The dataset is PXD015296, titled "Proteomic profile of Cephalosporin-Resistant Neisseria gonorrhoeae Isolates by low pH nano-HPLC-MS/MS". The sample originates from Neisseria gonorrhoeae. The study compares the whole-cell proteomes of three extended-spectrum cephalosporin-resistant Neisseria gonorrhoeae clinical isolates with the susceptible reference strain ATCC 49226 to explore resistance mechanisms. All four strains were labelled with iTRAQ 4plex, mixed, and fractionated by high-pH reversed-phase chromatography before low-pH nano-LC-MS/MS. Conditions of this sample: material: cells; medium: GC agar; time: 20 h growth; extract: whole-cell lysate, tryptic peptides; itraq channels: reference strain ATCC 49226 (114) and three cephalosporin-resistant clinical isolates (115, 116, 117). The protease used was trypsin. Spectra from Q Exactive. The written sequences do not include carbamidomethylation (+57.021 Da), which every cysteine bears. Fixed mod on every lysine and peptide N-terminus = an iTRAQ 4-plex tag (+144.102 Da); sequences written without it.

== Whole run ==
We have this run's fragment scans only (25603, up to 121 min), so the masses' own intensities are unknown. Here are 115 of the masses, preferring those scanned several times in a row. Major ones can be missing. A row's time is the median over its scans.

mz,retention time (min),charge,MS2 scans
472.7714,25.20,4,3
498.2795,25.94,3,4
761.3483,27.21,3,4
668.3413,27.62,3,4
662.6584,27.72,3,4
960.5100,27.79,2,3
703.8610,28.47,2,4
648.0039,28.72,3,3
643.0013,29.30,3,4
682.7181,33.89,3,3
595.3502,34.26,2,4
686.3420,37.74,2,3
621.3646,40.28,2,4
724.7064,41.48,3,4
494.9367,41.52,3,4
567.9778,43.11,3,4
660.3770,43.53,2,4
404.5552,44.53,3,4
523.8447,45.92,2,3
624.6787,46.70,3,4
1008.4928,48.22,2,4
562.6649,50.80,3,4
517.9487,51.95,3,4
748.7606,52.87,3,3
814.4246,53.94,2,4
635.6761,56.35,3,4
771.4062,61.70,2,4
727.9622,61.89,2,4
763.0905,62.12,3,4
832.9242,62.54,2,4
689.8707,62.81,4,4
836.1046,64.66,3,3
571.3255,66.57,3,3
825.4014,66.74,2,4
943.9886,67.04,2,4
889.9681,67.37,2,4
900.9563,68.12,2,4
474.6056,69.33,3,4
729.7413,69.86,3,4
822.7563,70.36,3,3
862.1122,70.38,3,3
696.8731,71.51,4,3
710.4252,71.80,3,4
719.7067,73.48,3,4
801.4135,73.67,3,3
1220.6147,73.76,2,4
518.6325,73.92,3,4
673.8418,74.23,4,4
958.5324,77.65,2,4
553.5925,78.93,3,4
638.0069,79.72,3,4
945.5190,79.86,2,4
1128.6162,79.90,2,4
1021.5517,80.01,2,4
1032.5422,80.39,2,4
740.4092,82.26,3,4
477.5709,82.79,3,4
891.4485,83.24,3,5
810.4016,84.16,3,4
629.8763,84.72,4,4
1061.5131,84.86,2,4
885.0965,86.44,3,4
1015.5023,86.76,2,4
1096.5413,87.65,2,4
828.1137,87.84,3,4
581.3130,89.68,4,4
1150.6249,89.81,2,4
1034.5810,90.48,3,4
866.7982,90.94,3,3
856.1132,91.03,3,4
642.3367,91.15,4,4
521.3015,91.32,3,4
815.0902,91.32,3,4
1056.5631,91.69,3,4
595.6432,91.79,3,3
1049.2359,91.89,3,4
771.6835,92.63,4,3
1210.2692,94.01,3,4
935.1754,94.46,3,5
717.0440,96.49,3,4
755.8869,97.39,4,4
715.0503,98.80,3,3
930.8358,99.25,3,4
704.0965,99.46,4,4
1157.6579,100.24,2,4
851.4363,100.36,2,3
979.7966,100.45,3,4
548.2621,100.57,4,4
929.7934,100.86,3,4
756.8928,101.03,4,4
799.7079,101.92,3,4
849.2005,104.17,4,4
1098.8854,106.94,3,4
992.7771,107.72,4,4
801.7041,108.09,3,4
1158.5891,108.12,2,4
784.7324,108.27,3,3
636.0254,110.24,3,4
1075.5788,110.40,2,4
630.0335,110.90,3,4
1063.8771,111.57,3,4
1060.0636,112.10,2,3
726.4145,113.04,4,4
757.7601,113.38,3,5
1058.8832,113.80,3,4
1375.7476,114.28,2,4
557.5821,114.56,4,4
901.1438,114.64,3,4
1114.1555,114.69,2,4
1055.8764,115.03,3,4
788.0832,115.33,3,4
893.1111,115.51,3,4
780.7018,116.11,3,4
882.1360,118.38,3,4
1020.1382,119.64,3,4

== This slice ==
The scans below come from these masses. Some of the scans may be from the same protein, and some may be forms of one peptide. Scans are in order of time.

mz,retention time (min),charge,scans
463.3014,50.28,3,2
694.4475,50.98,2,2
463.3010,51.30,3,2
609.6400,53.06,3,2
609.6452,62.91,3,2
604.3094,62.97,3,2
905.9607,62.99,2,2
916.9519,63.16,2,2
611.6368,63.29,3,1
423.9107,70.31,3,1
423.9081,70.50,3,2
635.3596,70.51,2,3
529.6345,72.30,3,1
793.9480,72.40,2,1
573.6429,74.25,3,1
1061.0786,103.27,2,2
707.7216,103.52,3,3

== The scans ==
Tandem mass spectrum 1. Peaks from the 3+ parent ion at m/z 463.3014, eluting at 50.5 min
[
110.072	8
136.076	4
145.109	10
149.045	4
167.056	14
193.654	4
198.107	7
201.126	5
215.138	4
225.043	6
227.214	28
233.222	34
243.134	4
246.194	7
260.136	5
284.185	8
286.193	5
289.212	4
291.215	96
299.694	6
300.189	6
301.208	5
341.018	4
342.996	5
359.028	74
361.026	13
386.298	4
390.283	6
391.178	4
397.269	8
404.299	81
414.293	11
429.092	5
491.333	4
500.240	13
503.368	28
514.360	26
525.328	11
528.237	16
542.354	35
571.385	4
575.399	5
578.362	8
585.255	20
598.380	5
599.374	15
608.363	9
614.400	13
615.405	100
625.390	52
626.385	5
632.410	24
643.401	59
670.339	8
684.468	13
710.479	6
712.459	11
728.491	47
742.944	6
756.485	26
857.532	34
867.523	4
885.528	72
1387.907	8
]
Possible identities:
1) RLQTLEVLK - 0.99
From: Peptidyl-prolyl cis-trans isomerase (E8M63_09010, A0A1D3EJ92)
Fragment annotation: 615.405: a4 | 291.215: y1 | 404.299: y2 | 885.528: b6 | 643.401: b4 | 625.390: b4-H2O | 728.491: a5 | 542.354: b3 | 857.532: a6 | 503.368: y3 | 514.360: a3 | 756.485: b5 | 632.410: y4 | 614.400: y4-H2O | 525.328: b3-NH3 | 414.293: b2 | 145.109: tag ion | 397.269: b2-NH3 | 301.208: b1 | 386.298: a2 | 867.523: b6-H2O | 243.134: internal-LE | 215.138: internal-TL
Probable co-eluting peptide: DMHGLLSTVK, charge 3, m/z 463.60; its peaks: 390.283: y2 | 391.178: b2 | 491.333: y3 | 528.237: b3 | 578.362: y4 | 585.255: b4

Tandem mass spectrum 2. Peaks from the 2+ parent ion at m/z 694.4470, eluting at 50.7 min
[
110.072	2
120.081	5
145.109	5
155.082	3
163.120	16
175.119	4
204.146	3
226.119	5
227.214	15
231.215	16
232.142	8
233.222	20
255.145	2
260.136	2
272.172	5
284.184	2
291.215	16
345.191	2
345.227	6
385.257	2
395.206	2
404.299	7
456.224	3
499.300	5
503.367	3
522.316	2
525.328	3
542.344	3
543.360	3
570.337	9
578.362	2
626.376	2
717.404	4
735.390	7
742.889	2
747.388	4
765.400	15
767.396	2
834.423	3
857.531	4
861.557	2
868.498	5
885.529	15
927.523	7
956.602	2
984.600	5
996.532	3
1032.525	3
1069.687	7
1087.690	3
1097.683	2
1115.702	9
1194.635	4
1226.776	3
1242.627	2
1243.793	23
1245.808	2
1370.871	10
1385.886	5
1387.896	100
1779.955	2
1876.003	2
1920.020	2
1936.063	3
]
The same neutral mass as scan 1, in a different charge state and at about the same time. The peaks in common include that scan's b6, y1, y2 and y3.
Possible identities:
1) RLQTLEVLK - 0.99
From: Peptidyl-prolyl cis-trans isomerase (E8M63_09010, A0A1D3EJ92)
Fragment annotation: 1387.896: precursor | 291.215: y1 | 885.529: b6 | 1069.687: y8-H2O | 404.299: y2 | 984.600: b7 | 868.498: b6-NH3 | 145.109: tag ion | 857.531: a6 | 503.367: y3 | 525.328: b3-NH3 | 1087.690: y8 | 1097.683: b8 | 956.602: y7-H2O | 626.376: b4-NH3

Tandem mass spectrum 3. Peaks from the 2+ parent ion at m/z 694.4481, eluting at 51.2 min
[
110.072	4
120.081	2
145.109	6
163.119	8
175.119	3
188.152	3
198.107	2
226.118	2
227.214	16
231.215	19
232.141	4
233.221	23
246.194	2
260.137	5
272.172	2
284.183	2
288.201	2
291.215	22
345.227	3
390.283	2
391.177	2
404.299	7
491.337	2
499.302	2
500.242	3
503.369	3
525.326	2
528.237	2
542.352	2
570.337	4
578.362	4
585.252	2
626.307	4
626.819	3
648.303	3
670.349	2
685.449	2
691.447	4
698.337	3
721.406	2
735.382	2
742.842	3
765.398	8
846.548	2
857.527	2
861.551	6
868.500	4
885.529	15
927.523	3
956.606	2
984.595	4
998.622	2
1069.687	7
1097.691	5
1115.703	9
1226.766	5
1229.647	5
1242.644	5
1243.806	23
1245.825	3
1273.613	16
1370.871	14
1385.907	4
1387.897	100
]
Same neutral mass as scan 1, in a different charge state. Recurring here: scan 1's b3, b6, y1, y2 and y3.
Possible identities:
1) RLQTLEVLK - 0.99
From: Peptidyl-prolyl cis-trans isomerase (E8M63_09010, A0A1D3EJ92)
Fragment annotation: 291.215: y1 | 885.529: b6 | 404.299: y2 | 1069.687: a8 | 145.109: tag ion | 1097.691: b8 | 868.500: b6-NH3 | 984.595: b7 | 503.369: y3 | 956.606: a7 | 857.527: a6 | 525.326: b3-NH3 | 685.449: precursor-H2O²⁺ | 542.352: b3 | 846.548: y6

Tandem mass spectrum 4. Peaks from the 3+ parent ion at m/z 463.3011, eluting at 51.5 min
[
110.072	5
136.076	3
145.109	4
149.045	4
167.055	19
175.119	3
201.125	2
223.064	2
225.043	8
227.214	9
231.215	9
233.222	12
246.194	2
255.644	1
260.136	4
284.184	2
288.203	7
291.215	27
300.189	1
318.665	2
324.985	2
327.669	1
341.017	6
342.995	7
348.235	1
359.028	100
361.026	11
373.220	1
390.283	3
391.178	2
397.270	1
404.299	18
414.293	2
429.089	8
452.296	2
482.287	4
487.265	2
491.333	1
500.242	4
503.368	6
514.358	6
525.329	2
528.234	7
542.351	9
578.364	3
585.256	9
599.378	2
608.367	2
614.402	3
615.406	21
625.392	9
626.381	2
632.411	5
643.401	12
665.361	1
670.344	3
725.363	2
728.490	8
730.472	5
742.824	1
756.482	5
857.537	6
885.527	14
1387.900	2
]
Same neutral mass as scan 3, in a different charge state and at about the same time. Shared peaks include that scan's b3, b6, y1, y2 and y3.
Possible identities:
1) RLQTLEVLK - 0.99
From: Peptidyl-prolyl cis-trans isomerase (E8M63_09010, A0A1D3EJ92)
Fragment annotation: 291.215: y1 | 615.406: a4 | 404.299: y2 | 885.527: b6 | 643.401: b4 | 625.392: b4-H2O | 542.351: b3 | 728.490: a5 | 857.537: a6 | 503.368: y3 | 514.358: a3 | 632.411: y4 | 756.482: b5 | 145.109: tag ion | 614.402: y4-H2O | 525.329: b3-NH3 | 414.293: b2 | 397.270: b2-NH3
Probable co-eluting peptide: DMHGLLSTVK, charge 3, m/z 463.60; its peaks: 390.283: y2 | 391.178: b2 | 491.333: y3 | 528.234: b3 | 578.364: y4 | 585.256: b4

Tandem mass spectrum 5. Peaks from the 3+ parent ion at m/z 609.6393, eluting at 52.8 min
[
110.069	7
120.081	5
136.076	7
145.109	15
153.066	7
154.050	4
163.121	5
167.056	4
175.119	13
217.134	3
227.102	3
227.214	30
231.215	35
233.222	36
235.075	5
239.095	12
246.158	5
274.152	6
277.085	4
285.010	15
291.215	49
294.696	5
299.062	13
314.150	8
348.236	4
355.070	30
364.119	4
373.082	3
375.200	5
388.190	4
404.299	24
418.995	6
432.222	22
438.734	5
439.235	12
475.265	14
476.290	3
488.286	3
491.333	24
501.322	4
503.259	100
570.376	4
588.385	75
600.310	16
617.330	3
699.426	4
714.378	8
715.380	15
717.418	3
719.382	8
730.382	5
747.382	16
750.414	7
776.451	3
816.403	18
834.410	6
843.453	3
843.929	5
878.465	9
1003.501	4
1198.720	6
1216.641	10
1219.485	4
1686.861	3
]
Possible identities:
1) ETGAPFSM[Oxidation]EEPSLK - 0.99
From: Alanine--tRNA ligase (alaS, Q5F7C4)
Fragment annotation: 503.259: b4 | 588.385: y4 | 291.215: y1 | 404.299: y2 | 491.333: y3 | 432.222: b3 | 816.403: b7-H2O | 747.382: b6 | 600.310: b5 | 145.109: tag ion | 475.265: a4 | 719.382: a6 | 274.152: b1 | 834.410: b7 | 294.696: y4²⁺ | 120.081: imm. F | 235.075: internal-SM[Oxidation] | 246.158: a1 | 375.200: b2 | 364.119: internal-SM[Oxidation]E | 570.376: y4-H2O | 277.085: internal-M[Oxidation]E | 227.102: internal-EP

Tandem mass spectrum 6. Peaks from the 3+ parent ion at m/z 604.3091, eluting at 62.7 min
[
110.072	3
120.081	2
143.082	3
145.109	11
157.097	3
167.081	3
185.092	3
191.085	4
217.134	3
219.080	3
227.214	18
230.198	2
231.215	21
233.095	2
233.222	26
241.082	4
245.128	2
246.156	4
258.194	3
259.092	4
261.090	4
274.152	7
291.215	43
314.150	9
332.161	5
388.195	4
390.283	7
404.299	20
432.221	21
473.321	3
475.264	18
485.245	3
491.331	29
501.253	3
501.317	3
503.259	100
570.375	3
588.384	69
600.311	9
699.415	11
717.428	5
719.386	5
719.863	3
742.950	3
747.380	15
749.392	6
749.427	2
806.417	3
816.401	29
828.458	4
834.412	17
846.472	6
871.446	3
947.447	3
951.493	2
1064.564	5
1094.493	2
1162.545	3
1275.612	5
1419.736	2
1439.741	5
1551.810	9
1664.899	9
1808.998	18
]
Compared with scan 5, the neutral mass is about 15.99 Da lighter. The peaks in common include scan 5's b4, b5, b6, b7, y1, y2, y3 and y4.
Possible identities:
1) ETGAPFSMEEPSLK - 0.99
From: Alanine--tRNA ligase (alaS, Q5F7C4)
Fragment annotation: 503.259: b4 | 588.384: y4 | 291.215: y1 | 816.401: b7-H2O | 491.331: y3 | 432.221: b3 | 404.299: y2 | 475.264: a4 | 834.412: b7 | 747.380: b6 | 145.109: tag ion | 699.415: y5-H2O | 600.311: b5 | 314.150: internal-PFS-H2O | 274.152: b1 | 846.472: y6 | 719.386: a6 | 332.161: internal-PFS | 717.428: y5 | 261.090: internal-ME | 246.156: a1 | 259.092: internal-EE | 191.085: internal-SM-CO | 241.082: internal-EE-H2O | 828.458: y6-H2O | 806.417: a7 | 217.134: internal-PF-CO | 185.092: internal-PS | 473.321: y3-H2O | 947.447: b8-H2O | 485.245: b4-H2O | 570.375: y4-H2O | 157.097: internal-PS-CO | 219.080: internal-SM | 167.081: internal-PS-H2O | 120.081: imm. F | 245.128: internal-PF | 233.095: internal-ME-CO | 1094.493: b9

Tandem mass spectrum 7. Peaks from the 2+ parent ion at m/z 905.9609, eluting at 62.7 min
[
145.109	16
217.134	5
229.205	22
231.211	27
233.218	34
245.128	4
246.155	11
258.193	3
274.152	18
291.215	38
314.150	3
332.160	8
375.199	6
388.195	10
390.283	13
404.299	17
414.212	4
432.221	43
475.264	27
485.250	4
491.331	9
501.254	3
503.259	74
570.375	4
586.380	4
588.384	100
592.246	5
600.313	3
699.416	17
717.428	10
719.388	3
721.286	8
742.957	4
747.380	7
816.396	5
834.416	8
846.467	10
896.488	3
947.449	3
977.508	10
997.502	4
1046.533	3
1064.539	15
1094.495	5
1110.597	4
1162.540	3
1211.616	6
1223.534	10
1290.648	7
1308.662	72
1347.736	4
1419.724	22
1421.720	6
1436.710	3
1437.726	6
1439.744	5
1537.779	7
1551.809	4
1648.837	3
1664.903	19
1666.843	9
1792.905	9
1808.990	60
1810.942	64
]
Same neutral mass as scan 6, in a different charge state and at about the same time. The peaks in common include scan 6's b7, b9, y1, y2, y3, y4, y5 and y6.
Possible identities:
1) ETGAPFSMEEPSLK - 0.99
From: Alanine--tRNA ligase (alaS, Q5F7C4)
Fragment annotation: 588.384: y4 | 503.259: b4 | 1308.662: y10 | 432.221: b3 | 291.215: y1 | 475.264: a4 | 274.152: b1 | 699.416: y5-H2O | 404.299: y2 | 145.109: tag ion | 1064.539: y8 | 246.155: a1 | 1223.534: b10 | 846.467: y6 | 717.428: y5 | 977.508: y7 | 491.331: y3 | 721.286: internal-PFSMEE | 332.160: internal-PFS | 834.416: b7 | 1290.648: y10-H2O | 1537.779: y13 | 747.380: b6 | 1211.616: y9 | 375.199: b2 | 217.134: internal-PF-CO | 816.396: b7-H2O | 592.246: internal-PFSME | 1094.495: b9 | 570.375: y4-H2O | 485.250: b4-H2O | 245.128: internal-PF | 414.212: b3-H2O | 719.388: a6 | 600.313: b5 | 314.150: internal-PFS-H2O | 1436.710: y12 | 947.449: b8-H2O | 1046.533: y8-H2O

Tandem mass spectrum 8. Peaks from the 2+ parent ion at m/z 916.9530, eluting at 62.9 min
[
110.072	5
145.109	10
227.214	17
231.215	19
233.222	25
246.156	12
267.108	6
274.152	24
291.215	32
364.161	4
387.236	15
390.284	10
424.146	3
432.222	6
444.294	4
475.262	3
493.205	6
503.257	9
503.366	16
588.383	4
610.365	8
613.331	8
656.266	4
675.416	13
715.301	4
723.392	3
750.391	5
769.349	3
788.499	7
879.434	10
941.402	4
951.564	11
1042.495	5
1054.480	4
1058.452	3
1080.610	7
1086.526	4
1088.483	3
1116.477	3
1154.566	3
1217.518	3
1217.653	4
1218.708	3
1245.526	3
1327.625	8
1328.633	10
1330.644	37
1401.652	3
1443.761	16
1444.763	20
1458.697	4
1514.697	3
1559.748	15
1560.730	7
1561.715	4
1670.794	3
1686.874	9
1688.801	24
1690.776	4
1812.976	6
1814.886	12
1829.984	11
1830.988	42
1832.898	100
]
Compared with scan 7, the neutral mass is about 21.98 Da heavier. The peaks in common include that scan's b1, b3, b4, y1 and y4. Moved by the same mass: scan 7's b10 to 1245.526, y8 to 1086.526, y10 to 1330.644, y12 to 1458.697, y13 to 1559.748.
Possible identities:
1) ETGAPFSMEEPSLK with a sodium ion in place of a proton (+21.982 Da) (unlocalised) - 0.90
From: Alanine--tRNA ligase (alaS, Q5F7C4)
Fragment annotation: 1832.898: precursor | 1330.644: y10 | 291.215: y1 | 274.152: b1 | 1559.748: y13 | 246.156: a1 | 145.109: tag ion | 503.257: b4 | 432.222: b3 | 588.383: y4 | 1458.697: y12 | 1086.526: y8 | 1245.526: b10 | 475.262: a4 | 1217.518: a10

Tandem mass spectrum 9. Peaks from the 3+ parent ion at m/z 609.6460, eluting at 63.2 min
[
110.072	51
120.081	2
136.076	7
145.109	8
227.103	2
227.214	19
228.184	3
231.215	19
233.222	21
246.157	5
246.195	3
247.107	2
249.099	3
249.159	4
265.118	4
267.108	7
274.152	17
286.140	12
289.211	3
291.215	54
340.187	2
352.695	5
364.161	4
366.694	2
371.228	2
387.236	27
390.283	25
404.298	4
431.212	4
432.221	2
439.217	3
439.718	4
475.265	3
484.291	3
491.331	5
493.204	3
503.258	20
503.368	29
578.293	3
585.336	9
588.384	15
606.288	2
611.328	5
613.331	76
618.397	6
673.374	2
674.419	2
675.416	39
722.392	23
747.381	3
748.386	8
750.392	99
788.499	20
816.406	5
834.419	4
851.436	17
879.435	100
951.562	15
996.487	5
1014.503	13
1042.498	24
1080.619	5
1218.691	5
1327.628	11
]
The same precursor as scan 5, but 10 min later. Shared peaks include scan 5's b3, b4, b6, b7, y1, y2, y3 and y4.
Possible identities:
1) ETGAPFSM[Oxidation]EEPSLK - 0.90
From: Alanine--tRNA ligase (alaS, Q5F7C4)
Fragment annotation: 291.215: y1 | 503.258: b4 | 274.152: b1 | 588.384: y4 | 145.109: tag ion | 816.406: b7-H2O | 246.157: a1 | 491.331: y3 | 404.298: y2 | 834.419: b7 | 747.381: b6 | 475.265: a4 | 432.221: b3 | 120.081: imm. F

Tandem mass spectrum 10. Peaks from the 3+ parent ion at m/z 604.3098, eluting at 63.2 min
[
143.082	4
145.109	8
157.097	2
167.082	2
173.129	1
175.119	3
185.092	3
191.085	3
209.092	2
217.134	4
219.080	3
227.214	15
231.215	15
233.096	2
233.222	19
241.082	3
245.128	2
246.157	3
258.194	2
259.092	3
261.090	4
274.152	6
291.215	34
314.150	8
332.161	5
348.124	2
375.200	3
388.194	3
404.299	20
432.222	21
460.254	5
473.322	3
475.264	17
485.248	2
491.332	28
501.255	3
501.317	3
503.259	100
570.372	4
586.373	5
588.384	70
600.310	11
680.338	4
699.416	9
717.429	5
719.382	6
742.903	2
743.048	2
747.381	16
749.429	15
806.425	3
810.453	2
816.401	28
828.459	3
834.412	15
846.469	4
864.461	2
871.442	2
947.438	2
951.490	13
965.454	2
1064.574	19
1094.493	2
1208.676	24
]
The same neutral mass as scan 7, in a different charge state and at about the same time. The peaks in common include scan 7's b7, b9, y1, y2, y3, y4, y5 and y6.
Possible identities:
1) ETGAPFSMEEPSLK - 0.99
From: Alanine--tRNA ligase (alaS, Q5F7C4)
Fragment annotation: 503.259: b4 | 588.384: y4 | 291.215: y1 | 816.401: b7-H2O | 491.332: y3 | 432.222: b3 | 404.299: y2 | 475.264: a4 | 747.381: b6 | 834.412: b7 | 600.310: b5 | 699.416: y5-H2O | 314.150: internal-PFS-H2O | 145.109: tag ion | 719.382: a6 | 274.152: b1 | 717.429: y5 | 332.161: internal-PFS | 261.090: internal-ME | 846.469: y6 | 570.372: y4-H2O | 217.134: internal-PF-CO | 191.085: internal-SM-CO | 473.322: y3-H2O | 259.092: internal-EE | 828.459: y6-H2O | 241.082: internal-EE-H2O | 185.092: internal-PS | 375.200: b2 | 246.157: a1 | 219.080: internal-SM | 157.097: internal-PS-CO | 947.438: b8-H2O | 245.128: internal-PF | 167.082: internal-PS-H2O | 485.248: b4-H2O | 233.096: internal-ME-CO | 1094.493: b9 | 348.124: internal-SME | 965.454: b8

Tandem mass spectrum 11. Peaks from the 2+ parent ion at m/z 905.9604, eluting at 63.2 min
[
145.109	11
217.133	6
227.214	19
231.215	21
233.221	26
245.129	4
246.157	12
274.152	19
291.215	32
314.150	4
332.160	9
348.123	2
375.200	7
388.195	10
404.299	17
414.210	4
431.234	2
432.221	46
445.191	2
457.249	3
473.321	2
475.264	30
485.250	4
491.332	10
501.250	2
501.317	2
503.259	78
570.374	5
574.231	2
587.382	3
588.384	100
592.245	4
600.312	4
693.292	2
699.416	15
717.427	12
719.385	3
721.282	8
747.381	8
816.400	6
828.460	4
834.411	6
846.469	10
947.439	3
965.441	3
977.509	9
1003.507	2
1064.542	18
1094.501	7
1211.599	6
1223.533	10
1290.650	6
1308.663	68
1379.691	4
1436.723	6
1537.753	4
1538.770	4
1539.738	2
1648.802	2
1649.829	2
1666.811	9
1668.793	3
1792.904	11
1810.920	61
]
Same neutral mass as scan 6, in a different charge state. Shared peaks include scan 6's b7, b9, y1, y2, y3, y4, y5 and y6.
Possible identities:
1) ETGAPFSMEEPSLK - 0.99
From: Alanine--tRNA ligase (alaS, Q5F7C4)
Fragment annotation: 588.384: y4 | 503.259: b4 | 1308.663: y10 | 1810.920: precursor | 432.221: b3 | 291.215: y1 | 475.264: a4 | 274.152: b1 | 1064.542: y8 | 404.299: y2 | 699.416: y5-H2O | 246.157: a1 | 717.427: y5 | 145.109: tag ion | 491.332: y3 | 1223.533: b10 | 846.469: y6 | 332.160: internal-PFS | 977.509: y7 | 721.282: internal-PFSMEE | 747.381: b6 | 1094.501: b9 | 375.200: b2 | 1290.650: y10-H2O | 834.411: b7 | 816.400: b7-H2O | 1436.723: y12 | 217.133: internal-PF-CO | 570.374: y4-H2O | 592.245: internal-PFSME | 245.129: internal-PF | 828.460: y6-H2O | 414.210: b3-H2O | 1379.691: y11 | 314.150: internal-PFS-H2O | 485.250: b4-H2O | 600.312: b5 | 719.385: a6 | 947.439: b8-H2O | 473.321: y3-H2O | 348.123: internal-SME

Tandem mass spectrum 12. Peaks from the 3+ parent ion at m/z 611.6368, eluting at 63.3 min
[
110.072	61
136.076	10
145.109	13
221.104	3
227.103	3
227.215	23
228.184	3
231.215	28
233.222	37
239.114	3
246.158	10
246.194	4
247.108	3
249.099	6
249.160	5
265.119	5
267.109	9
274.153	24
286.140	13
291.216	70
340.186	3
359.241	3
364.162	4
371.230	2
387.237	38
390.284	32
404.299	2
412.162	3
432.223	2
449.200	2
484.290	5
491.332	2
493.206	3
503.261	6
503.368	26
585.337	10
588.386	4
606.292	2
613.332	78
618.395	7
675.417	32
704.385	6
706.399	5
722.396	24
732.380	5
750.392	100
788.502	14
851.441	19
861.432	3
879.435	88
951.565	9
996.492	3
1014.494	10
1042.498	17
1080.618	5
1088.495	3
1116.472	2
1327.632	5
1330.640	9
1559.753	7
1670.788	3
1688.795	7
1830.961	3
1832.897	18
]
The same neutral mass as scan 8, in a different charge state and at about the same time. A modification may sit on another residue here, which would move the fragments between the two sites. Recurring here: that scan's b1, b3, b4, y1, y4, y10 and y13.
Possible identities:
1) ETGAPFSMEEPSLK + a sodium ion in place of a proton (+21.982 Da) (site open) - 0.90
From: Alanine--tRNA ligase (alaS, Q5F7C4)
Fragment annotation: 291.216: y1 | 274.153: b1 | 1832.897: precursor | 145.109: tag ion | 246.158: a1 | 1330.640: y10 | 1559.753: y13 | 503.261: b4 | 588.386: y4 | 432.223: b3 | 491.332: y3 | 404.299: y2 | 1116.472: b9

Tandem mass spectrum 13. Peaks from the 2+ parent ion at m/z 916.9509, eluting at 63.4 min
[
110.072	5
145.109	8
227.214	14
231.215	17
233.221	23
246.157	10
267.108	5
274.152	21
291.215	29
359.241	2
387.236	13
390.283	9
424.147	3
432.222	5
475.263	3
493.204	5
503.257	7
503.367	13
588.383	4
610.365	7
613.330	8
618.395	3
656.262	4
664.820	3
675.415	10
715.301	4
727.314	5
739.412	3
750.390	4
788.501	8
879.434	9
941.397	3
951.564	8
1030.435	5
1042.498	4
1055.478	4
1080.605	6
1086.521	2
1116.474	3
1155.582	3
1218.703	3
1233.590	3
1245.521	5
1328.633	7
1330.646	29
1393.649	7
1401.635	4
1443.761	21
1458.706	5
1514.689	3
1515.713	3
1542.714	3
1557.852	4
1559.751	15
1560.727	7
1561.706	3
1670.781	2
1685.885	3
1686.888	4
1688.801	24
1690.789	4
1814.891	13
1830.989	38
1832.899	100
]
Same neutral mass as scan 12, at another charge and at about the same time. A modification may sit on another residue here, which would move the fragments between the two sites. Recurring here: scan 12's b1, b3, b4, y1, y4, y10 and y13.
Possible identities:
1) ETGAPFSMEEPSLK and a sodium ion in place of a proton (+21.982 Da), position not fixed by the fragments - 0.90
From: Alanine--tRNA ligase (alaS, Q5F7C4)
Fragment annotation: 1832.899: precursor | 1330.646: y10 | 291.215: y1 | 274.152: b1 | 1559.751: y13 | 246.157: a1 | 145.109: tag ion | 503.257: b4 | 1458.706: y12 | 432.222: b3 | 1245.521: b10 | 588.383: y4 | 739.412: y5 | 475.263: a4 | 1233.590: y9 | 1086.521: y8

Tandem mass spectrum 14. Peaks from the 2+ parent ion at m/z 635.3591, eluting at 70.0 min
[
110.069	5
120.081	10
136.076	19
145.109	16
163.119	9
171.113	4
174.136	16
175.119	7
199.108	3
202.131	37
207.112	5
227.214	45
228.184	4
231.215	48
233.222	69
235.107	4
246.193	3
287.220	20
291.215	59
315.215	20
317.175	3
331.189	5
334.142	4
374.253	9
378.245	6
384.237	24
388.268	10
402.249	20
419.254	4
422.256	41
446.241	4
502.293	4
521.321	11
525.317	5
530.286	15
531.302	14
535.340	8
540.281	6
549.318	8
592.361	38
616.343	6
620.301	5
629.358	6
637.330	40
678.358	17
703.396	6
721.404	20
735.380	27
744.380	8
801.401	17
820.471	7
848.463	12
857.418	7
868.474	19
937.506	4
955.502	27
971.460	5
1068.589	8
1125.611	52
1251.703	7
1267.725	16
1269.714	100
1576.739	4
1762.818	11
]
Possible identities:
1) GLSFEGLMK - 0.99
From: Peptidyl-prolyl cis-trans isomerase (E8M63_09010, A0A1D3EJ92)
Fragment annotation: 1269.714: precursor | 291.215: y1 | 422.256: y2 | 592.361: y4 | 202.131: b1 | 955.502: y7 | 735.380: b6 | 384.237: b3-H2O | 402.249: b3 | 287.220: a2 | 315.215: b2 | 721.404: y5 | 868.474: y6 | 678.358: b5 | 145.109: tag ion | 174.136: a1 | 531.302: b4-H2O | 848.463: b7 | 521.321: a4 | 120.081: imm. F | 374.253: a3 | 535.340: y3 | 549.318: b4 | 1068.589: y8 | 820.471: a7 | 703.396: y5-H2O | 207.112: internal-SF-CO | 235.107: internal-SF | 334.142: internal-FEG | 171.113: internal-GL

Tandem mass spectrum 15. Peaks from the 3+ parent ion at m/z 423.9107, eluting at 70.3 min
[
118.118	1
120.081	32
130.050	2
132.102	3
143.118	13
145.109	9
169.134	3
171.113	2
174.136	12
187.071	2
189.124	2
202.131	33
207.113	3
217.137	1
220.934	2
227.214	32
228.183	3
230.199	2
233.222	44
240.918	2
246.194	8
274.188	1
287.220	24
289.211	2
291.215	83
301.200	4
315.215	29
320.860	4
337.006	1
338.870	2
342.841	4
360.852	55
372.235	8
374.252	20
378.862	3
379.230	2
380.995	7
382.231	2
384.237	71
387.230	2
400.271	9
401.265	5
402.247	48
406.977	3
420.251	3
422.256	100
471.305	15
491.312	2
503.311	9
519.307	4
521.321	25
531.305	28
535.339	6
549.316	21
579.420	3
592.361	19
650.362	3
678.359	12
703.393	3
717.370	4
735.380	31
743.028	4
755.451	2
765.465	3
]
The same neutral mass as scan 14, at another charge and at about the same time. The peaks in common include scan 14's b3, b4, b5, b6, y1, y2, y3 and y4.
Possible identities:
1) GLSFEGLMK - 0.99
From: Peptidyl-prolyl cis-trans isomerase (E8M63_09010, A0A1D3EJ92)
Fragment annotation: 422.256: y2 | 291.215: y1 | 384.237: b3-H2O | 402.247: b3 | 202.131: b1 | 120.081: imm. F | 735.380: b6 | 315.215: b2 | 531.305: b4-H2O | 521.321: a4 | 287.220: a2 | 549.316: b4 | 374.252: a3 | 592.361: y4 | 143.118: internal-GL-CO | 174.136: a1 | 678.359: b5 | 145.109: tag ion | 535.339: y3 | 717.370: b6-H2O | 703.393: y5-H2O | 650.362: a5 | 171.113: internal-GL | 187.071: internal-EG | 274.188: y1-NH3

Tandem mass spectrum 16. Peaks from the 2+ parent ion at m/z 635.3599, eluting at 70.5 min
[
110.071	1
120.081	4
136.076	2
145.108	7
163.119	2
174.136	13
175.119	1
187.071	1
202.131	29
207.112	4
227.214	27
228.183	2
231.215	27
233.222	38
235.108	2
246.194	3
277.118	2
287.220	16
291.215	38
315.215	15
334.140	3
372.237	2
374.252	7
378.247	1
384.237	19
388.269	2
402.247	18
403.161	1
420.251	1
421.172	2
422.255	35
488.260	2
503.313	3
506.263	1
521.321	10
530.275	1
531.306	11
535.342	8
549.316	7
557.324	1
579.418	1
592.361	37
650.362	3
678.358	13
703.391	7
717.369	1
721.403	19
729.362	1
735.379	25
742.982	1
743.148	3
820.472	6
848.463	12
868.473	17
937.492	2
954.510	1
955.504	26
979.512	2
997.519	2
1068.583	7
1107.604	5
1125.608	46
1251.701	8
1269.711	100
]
Same precursor as scan 14. Recurring here: that scan's y1, y2, y3, y4, y5, y6, y7 and y8.
Possible identities:
1) GLSFEGLMK - 0.99
From: Peptidyl-prolyl cis-trans isomerase (E8M63_09010, A0A1D3EJ92)
Fragment annotation: 1269.711: precursor | 291.215: y1 | 592.361: y4 | 422.255: y2 | 202.131: b1 | 955.504: y7 | 735.379: b6 | 721.403: y5 | 384.237: b3-H2O | 402.247: b3 | 868.473: y6 | 287.220: a2 | 315.215: b2 | 678.358: b5 | 174.136: a1 | 848.463: b7 | 531.306: b4-H2O | 521.321: a4 | 535.342: y3 | 549.316: b4 | 1068.583: y8 | 145.108: tag ion | 703.391: y5-H2O | 374.252: a3 | 820.472: a7 | 120.081: imm. F | 207.112: internal-SF-CO | 650.362: a5 | 334.140: internal-FEG | 235.108: internal-SF | 421.172: internal-SFEG | 277.118: internal-FE | 979.512: b8 | 937.492: y7-H2O | 717.369: b6-H2O | 187.071: internal-EG

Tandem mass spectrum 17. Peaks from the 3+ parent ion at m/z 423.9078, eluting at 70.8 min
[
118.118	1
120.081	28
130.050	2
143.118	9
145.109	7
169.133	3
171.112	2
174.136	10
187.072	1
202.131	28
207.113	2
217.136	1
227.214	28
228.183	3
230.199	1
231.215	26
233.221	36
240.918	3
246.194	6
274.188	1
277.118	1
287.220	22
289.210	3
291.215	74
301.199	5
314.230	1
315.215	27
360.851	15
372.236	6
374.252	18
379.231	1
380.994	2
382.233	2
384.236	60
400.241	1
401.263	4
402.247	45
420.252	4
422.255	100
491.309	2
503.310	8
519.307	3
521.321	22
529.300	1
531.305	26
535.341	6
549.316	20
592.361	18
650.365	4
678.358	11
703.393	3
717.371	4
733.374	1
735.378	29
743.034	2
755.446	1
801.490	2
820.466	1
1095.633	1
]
Same neutral mass as scan 14, in a different charge state. Recurring here: scan 14's b3, b4, b5, b6, y1, y2, y3 and y4.
Possible identities:
1) GLSFEGLMK - 0.99
From: Peptidyl-prolyl cis-trans isomerase (E8M63_09010, A0A1D3EJ92)
Fragment annotation: 422.255: y2 | 291.215: y1 | 384.236: b3-H2O | 402.247: b3 | 735.378: b6 | 120.081: imm. F | 202.131: b1 | 315.215: b2 | 531.305: b4-H2O | 521.321: a4 | 287.220: a2 | 549.316: b4 | 592.361: y4 | 374.252: a3 | 678.358: b5 | 174.136: a1 | 143.118: internal-GL-CO | 145.109: tag ion | 535.341: y3 | 650.365: a5 | 717.371: b6-H2O | 703.393: y5-H2O | 171.112: internal-GL | 274.188: y1-NH3 | 187.072: internal-EG | 277.118: internal-FE

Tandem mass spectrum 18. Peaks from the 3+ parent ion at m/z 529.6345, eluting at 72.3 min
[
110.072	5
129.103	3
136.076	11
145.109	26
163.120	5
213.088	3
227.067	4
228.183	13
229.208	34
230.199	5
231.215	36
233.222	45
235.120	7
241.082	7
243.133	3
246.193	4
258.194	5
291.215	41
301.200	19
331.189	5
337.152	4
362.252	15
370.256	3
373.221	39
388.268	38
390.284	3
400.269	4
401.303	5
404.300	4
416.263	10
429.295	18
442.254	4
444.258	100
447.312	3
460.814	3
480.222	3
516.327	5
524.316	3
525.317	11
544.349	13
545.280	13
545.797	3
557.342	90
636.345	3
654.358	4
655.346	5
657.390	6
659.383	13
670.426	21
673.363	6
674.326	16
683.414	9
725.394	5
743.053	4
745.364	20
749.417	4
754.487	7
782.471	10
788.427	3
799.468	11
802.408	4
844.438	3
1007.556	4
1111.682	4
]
Possible identities:
1) IDALLEEN[Deamidated]GVKP - 0.99
From: Peptidyl-prolyl cis-trans isomerase (E8M63_09010, A0A1D3EJ92)
Fragment annotation: 444.258: b3 | 557.342: b4 | 373.221: b2 | 388.268: y2 | 145.109: tag ion | 670.426: b5 | 429.295: internal-GVK | 659.383: y5 | 799.468: b6 | 416.263: a3 | 258.194: b1 | 230.199: a1 | 788.427: y6 | 370.256: y2-H2O | 243.133: internal-LE

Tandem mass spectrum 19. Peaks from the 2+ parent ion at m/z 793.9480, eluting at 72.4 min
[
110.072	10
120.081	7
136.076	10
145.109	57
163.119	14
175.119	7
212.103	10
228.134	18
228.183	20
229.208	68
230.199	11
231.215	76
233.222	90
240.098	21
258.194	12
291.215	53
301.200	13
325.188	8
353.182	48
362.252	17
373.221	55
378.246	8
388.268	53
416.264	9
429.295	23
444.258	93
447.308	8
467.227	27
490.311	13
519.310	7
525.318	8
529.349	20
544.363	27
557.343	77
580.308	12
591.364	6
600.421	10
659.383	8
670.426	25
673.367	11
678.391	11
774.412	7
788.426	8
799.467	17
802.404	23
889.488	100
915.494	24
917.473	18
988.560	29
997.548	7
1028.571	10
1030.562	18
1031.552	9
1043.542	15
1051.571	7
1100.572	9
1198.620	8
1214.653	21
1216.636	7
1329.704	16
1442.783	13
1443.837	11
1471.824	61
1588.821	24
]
Same neutral mass as scan 18, in a different charge state and at about the same time. Recurring here: scan 18's b2, b3, b4, b5, b6, y2, y5 and y6.
Possible identities:
1) IDALLEEN[Deamidated]GVKP - 0.99
From: Peptidyl-prolyl cis-trans isomerase (E8M63_09010, A0A1D3EJ92)
Fragment annotation: 444.258: b3 | 557.343: b4 | 1471.824: b11 | 145.109: tag ion | 373.221: b2 | 388.268: y2 | 544.363: y4 | 670.426: b5 | 429.295: internal-GVK | 529.349: a4 | 917.473: y7 | 1030.562: y8 | 799.467: b6 | 1329.704: y11 | 1043.542: b8 | 258.194: b1 | 230.199: a1 | 1443.837: a11 | 1100.572: b9 | 416.264: a3 | 788.426: y6 | 659.383: y5

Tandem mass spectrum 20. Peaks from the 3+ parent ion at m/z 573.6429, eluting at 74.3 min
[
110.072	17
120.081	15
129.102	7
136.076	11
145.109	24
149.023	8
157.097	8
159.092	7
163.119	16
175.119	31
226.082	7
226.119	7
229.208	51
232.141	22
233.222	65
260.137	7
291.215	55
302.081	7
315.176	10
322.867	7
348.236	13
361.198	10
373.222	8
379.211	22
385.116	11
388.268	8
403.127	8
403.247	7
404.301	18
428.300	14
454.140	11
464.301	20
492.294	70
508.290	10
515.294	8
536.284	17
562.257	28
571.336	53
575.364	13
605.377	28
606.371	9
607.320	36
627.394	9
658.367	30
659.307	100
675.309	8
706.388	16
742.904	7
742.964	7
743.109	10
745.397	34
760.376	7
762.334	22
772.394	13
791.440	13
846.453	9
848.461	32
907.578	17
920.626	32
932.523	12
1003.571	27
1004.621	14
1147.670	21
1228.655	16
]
Possible identities:
1) SFLIADGVLPSNEGR - 0.99
From: Alanine--tRNA ligase (alaS, Q5F7C4)
Fragment annotation: 659.307: y6 | 492.294: b3 | 848.461: b7 | 175.119: y1 | 562.257: y5 | 605.377: b4 | 145.109: tag ion | 379.211: b2 | 232.141: b1 | 464.301: a3 | 120.081: imm. F | 772.394: y7 | 791.440: b6 | 361.198: b2-H2O

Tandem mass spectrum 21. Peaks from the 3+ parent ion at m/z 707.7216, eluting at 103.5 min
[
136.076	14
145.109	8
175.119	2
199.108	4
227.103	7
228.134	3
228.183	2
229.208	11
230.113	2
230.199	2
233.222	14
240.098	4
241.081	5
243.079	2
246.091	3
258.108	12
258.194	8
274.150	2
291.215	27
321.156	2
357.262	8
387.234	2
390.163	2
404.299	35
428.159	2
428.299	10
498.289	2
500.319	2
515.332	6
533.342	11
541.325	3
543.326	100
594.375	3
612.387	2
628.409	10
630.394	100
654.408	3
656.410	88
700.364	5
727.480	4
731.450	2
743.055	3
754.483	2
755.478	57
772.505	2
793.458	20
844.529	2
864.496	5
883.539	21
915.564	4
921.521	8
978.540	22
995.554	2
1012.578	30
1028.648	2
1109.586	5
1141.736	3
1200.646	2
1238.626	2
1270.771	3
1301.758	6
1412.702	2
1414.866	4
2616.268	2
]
Possible identities:
1) LVADLVQEMGGAYPELK - 0.99
From: Alanine--tRNA ligase (alaS, Q5F7C4)
Fragment annotation: 543.326: b4 | 630.394: y4 | 656.410: b5 | 755.478: b6 | 404.299: y2 | 1012.578: b8 | 291.215: y1 | 978.540: y8 | 883.539: b7 | 793.458: y5 | 136.076: imm. Y | 258.108: internal-QE | 533.342: y3 | 428.299: b3 | 258.194: b1 | 921.521: y7 | 357.262: b2 | 145.109: tag ion | 227.103: internal-PE | 515.332: y3-H2O | 1109.586: y9 | 864.496: y6 | 240.098: internal-QE-H2O | 727.480: a6 | 199.108: internal-PE-CO | 246.091: internal-MGG | 228.134: internal-VQ | 230.199: a1 | 230.113: internal-QE-CO | 1200.646: b10 | 995.554: b8-NH3 | 612.387: y4-H2O | 1238.626: y10 | 390.163: internal-YPE

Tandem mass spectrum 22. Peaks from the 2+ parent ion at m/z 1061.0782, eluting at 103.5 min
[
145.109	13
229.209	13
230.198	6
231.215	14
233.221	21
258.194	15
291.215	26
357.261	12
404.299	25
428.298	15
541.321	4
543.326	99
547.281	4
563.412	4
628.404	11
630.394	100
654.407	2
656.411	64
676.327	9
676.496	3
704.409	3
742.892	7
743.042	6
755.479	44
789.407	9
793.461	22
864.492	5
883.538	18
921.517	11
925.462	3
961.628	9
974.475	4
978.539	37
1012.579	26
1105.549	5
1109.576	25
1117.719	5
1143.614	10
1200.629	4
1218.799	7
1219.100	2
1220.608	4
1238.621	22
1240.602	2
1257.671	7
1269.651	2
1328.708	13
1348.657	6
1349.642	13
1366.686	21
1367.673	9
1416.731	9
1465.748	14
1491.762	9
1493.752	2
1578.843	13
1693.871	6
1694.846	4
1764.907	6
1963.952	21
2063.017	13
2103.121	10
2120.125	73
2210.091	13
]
Same neutral mass as scan 21, in a different charge state and at about the same time. Recurring here: that scan's y2, y4, y5, y6, y7, y8, y9 and y10.
Possible identities:
1) LVADLVQEMGGAYPELK - 0.99
From: Alanine--tRNA ligase (alaS, Q5F7C4)
Fragment annotation: 630.394: y4 | 543.326: b4 | 656.411: b5 | 755.479: b6 | 978.539: y8 | 1012.579: b8 | 291.215: y1 | 404.299: y2 | 1109.576: y9 | 1238.621: y10 | 793.461: y5 | 1366.686: y11 | 883.538: b7 | 428.298: b3 | 258.194: b1 | 1465.748: y12 | 1578.843: y13 | 1328.708: b12 | 145.109: tag ion | 1349.642: y11-NH3 | 357.261: b2 | 921.517: y7 | 1143.614: b9 | 1491.762: b13 | 1257.671: b11 | 230.198: a1 | 1693.871: y14 | 1764.907: y15 | 1348.657: y11-H2O | 864.492: y6 | 1220.608: y10-H2O

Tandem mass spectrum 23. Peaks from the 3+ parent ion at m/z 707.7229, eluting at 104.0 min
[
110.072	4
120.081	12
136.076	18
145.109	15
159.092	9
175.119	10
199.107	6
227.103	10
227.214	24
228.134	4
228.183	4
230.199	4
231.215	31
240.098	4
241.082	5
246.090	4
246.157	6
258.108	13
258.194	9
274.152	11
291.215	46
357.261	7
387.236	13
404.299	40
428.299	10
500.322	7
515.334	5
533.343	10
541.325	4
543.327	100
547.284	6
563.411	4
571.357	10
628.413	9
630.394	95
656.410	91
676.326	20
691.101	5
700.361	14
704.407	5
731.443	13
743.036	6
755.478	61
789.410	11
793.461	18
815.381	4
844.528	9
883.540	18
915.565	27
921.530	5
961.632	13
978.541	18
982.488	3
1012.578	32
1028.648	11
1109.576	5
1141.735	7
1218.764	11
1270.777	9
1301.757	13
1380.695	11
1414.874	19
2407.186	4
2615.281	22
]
Same precursor as scan 21. The peaks in common include scan 21's b8, y1, y2, y3, y4, y5, y8 and y9.
Possible identities:
1) LVADLVQEMGGAYPELK - 0.99
From: Alanine--tRNA ligase (alaS, Q5F7C4)
Fragment annotation: 543.327: b4 | 630.394: y4 | 656.410: b5 | 755.478: b6 | 291.215: y1 | 404.299: y2 | 1012.578: b8 | 793.461: y5 | 136.076: imm. Y | 978.541: y8 | 883.540: b7 | 145.109: tag ion | 258.108: internal-QE | 227.103: internal-PE | 428.299: b3 | 533.343: y3 | 628.413: a5 | 258.194: b1 | 357.261: b2 | 199.107: internal-PE-CO | 515.334: y3-H2O | 1109.576: y9 | 230.199: a1 | 240.098: internal-QE-H2O | 228.134: internal-VQ | 246.090: internal-MGG

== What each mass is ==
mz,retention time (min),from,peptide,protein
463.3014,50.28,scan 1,RLQTLEVLK,Peptidyl-prolyl cis-trans isomerase (A0A1D3EJ92)
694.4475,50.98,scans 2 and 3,RLQTLEVLK,Peptidyl-prolyl cis-trans isomerase (A0A1D3EJ92)
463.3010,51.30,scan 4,RLQTLEVLK,Peptidyl-prolyl cis-trans isomerase (A0A1D3EJ92)
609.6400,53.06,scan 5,ETGAPFSM[Oxidation]EEPSLK,alaS
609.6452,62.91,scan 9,ETGAPFSM[Oxidation]EEPSLK,alaS
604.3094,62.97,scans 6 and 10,ETGAPFSMEEPSLK,alaS
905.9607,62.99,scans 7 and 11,ETGAPFSMEEPSLK,alaS
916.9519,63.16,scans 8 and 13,ETGAPFSMEEPSLK with a sodium ion in place of a proton (+21.982 Da) (unlocalised),alaS
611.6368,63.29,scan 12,"ETGAPFSMEEPSLK plus a sodium ion in place of a proton (+21.982 Da), site not determined",alaS
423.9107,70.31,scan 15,GLSFEGLMK,Peptidyl-prolyl cis-trans isomerase (A0A1D3EJ92)
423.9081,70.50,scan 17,GLSFEGLMK,Peptidyl-prolyl cis-trans isomerase (A0A1D3EJ92)
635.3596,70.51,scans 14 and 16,GLSFEGLMK,Peptidyl-prolyl cis-trans isomerase (A0A1D3EJ92)
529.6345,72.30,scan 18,IDALLEEN[Deamidated]GVKP,Peptidyl-prolyl cis-trans isomerase (A0A1D3EJ92)
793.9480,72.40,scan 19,IDALLEEN[Deamidated]GVKP,Peptidyl-prolyl cis-trans isomerase (A0A1D3EJ92)
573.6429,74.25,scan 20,SFLIADGVLPSNEGR,alaS
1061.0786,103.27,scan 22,LVADLVQEMGGAYPELK,alaS
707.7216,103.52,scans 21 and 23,LVADLVQEMGGAYPELK,alaS

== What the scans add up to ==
- Scans 1, 2, 3, 4, 14, 15, 16, 17, 18 and 19: 3 peptides of Peptidyl-prolyl cis-trans isomerase (E8M63_09010, A0A1D3EJ92). These scans cover residues 64-72, 151-159 and 241-252 of its 252 residues.
- Scans 5, 6, 7, 8, 9, 10, 11, 12, 13, 20, 21, 22 and 23: 3 peptides of Alanine--tRNA ligase (alaS, Q5F7C4). These scans cover residues 268-281, 291-305 and 333-349 of its 874 residues.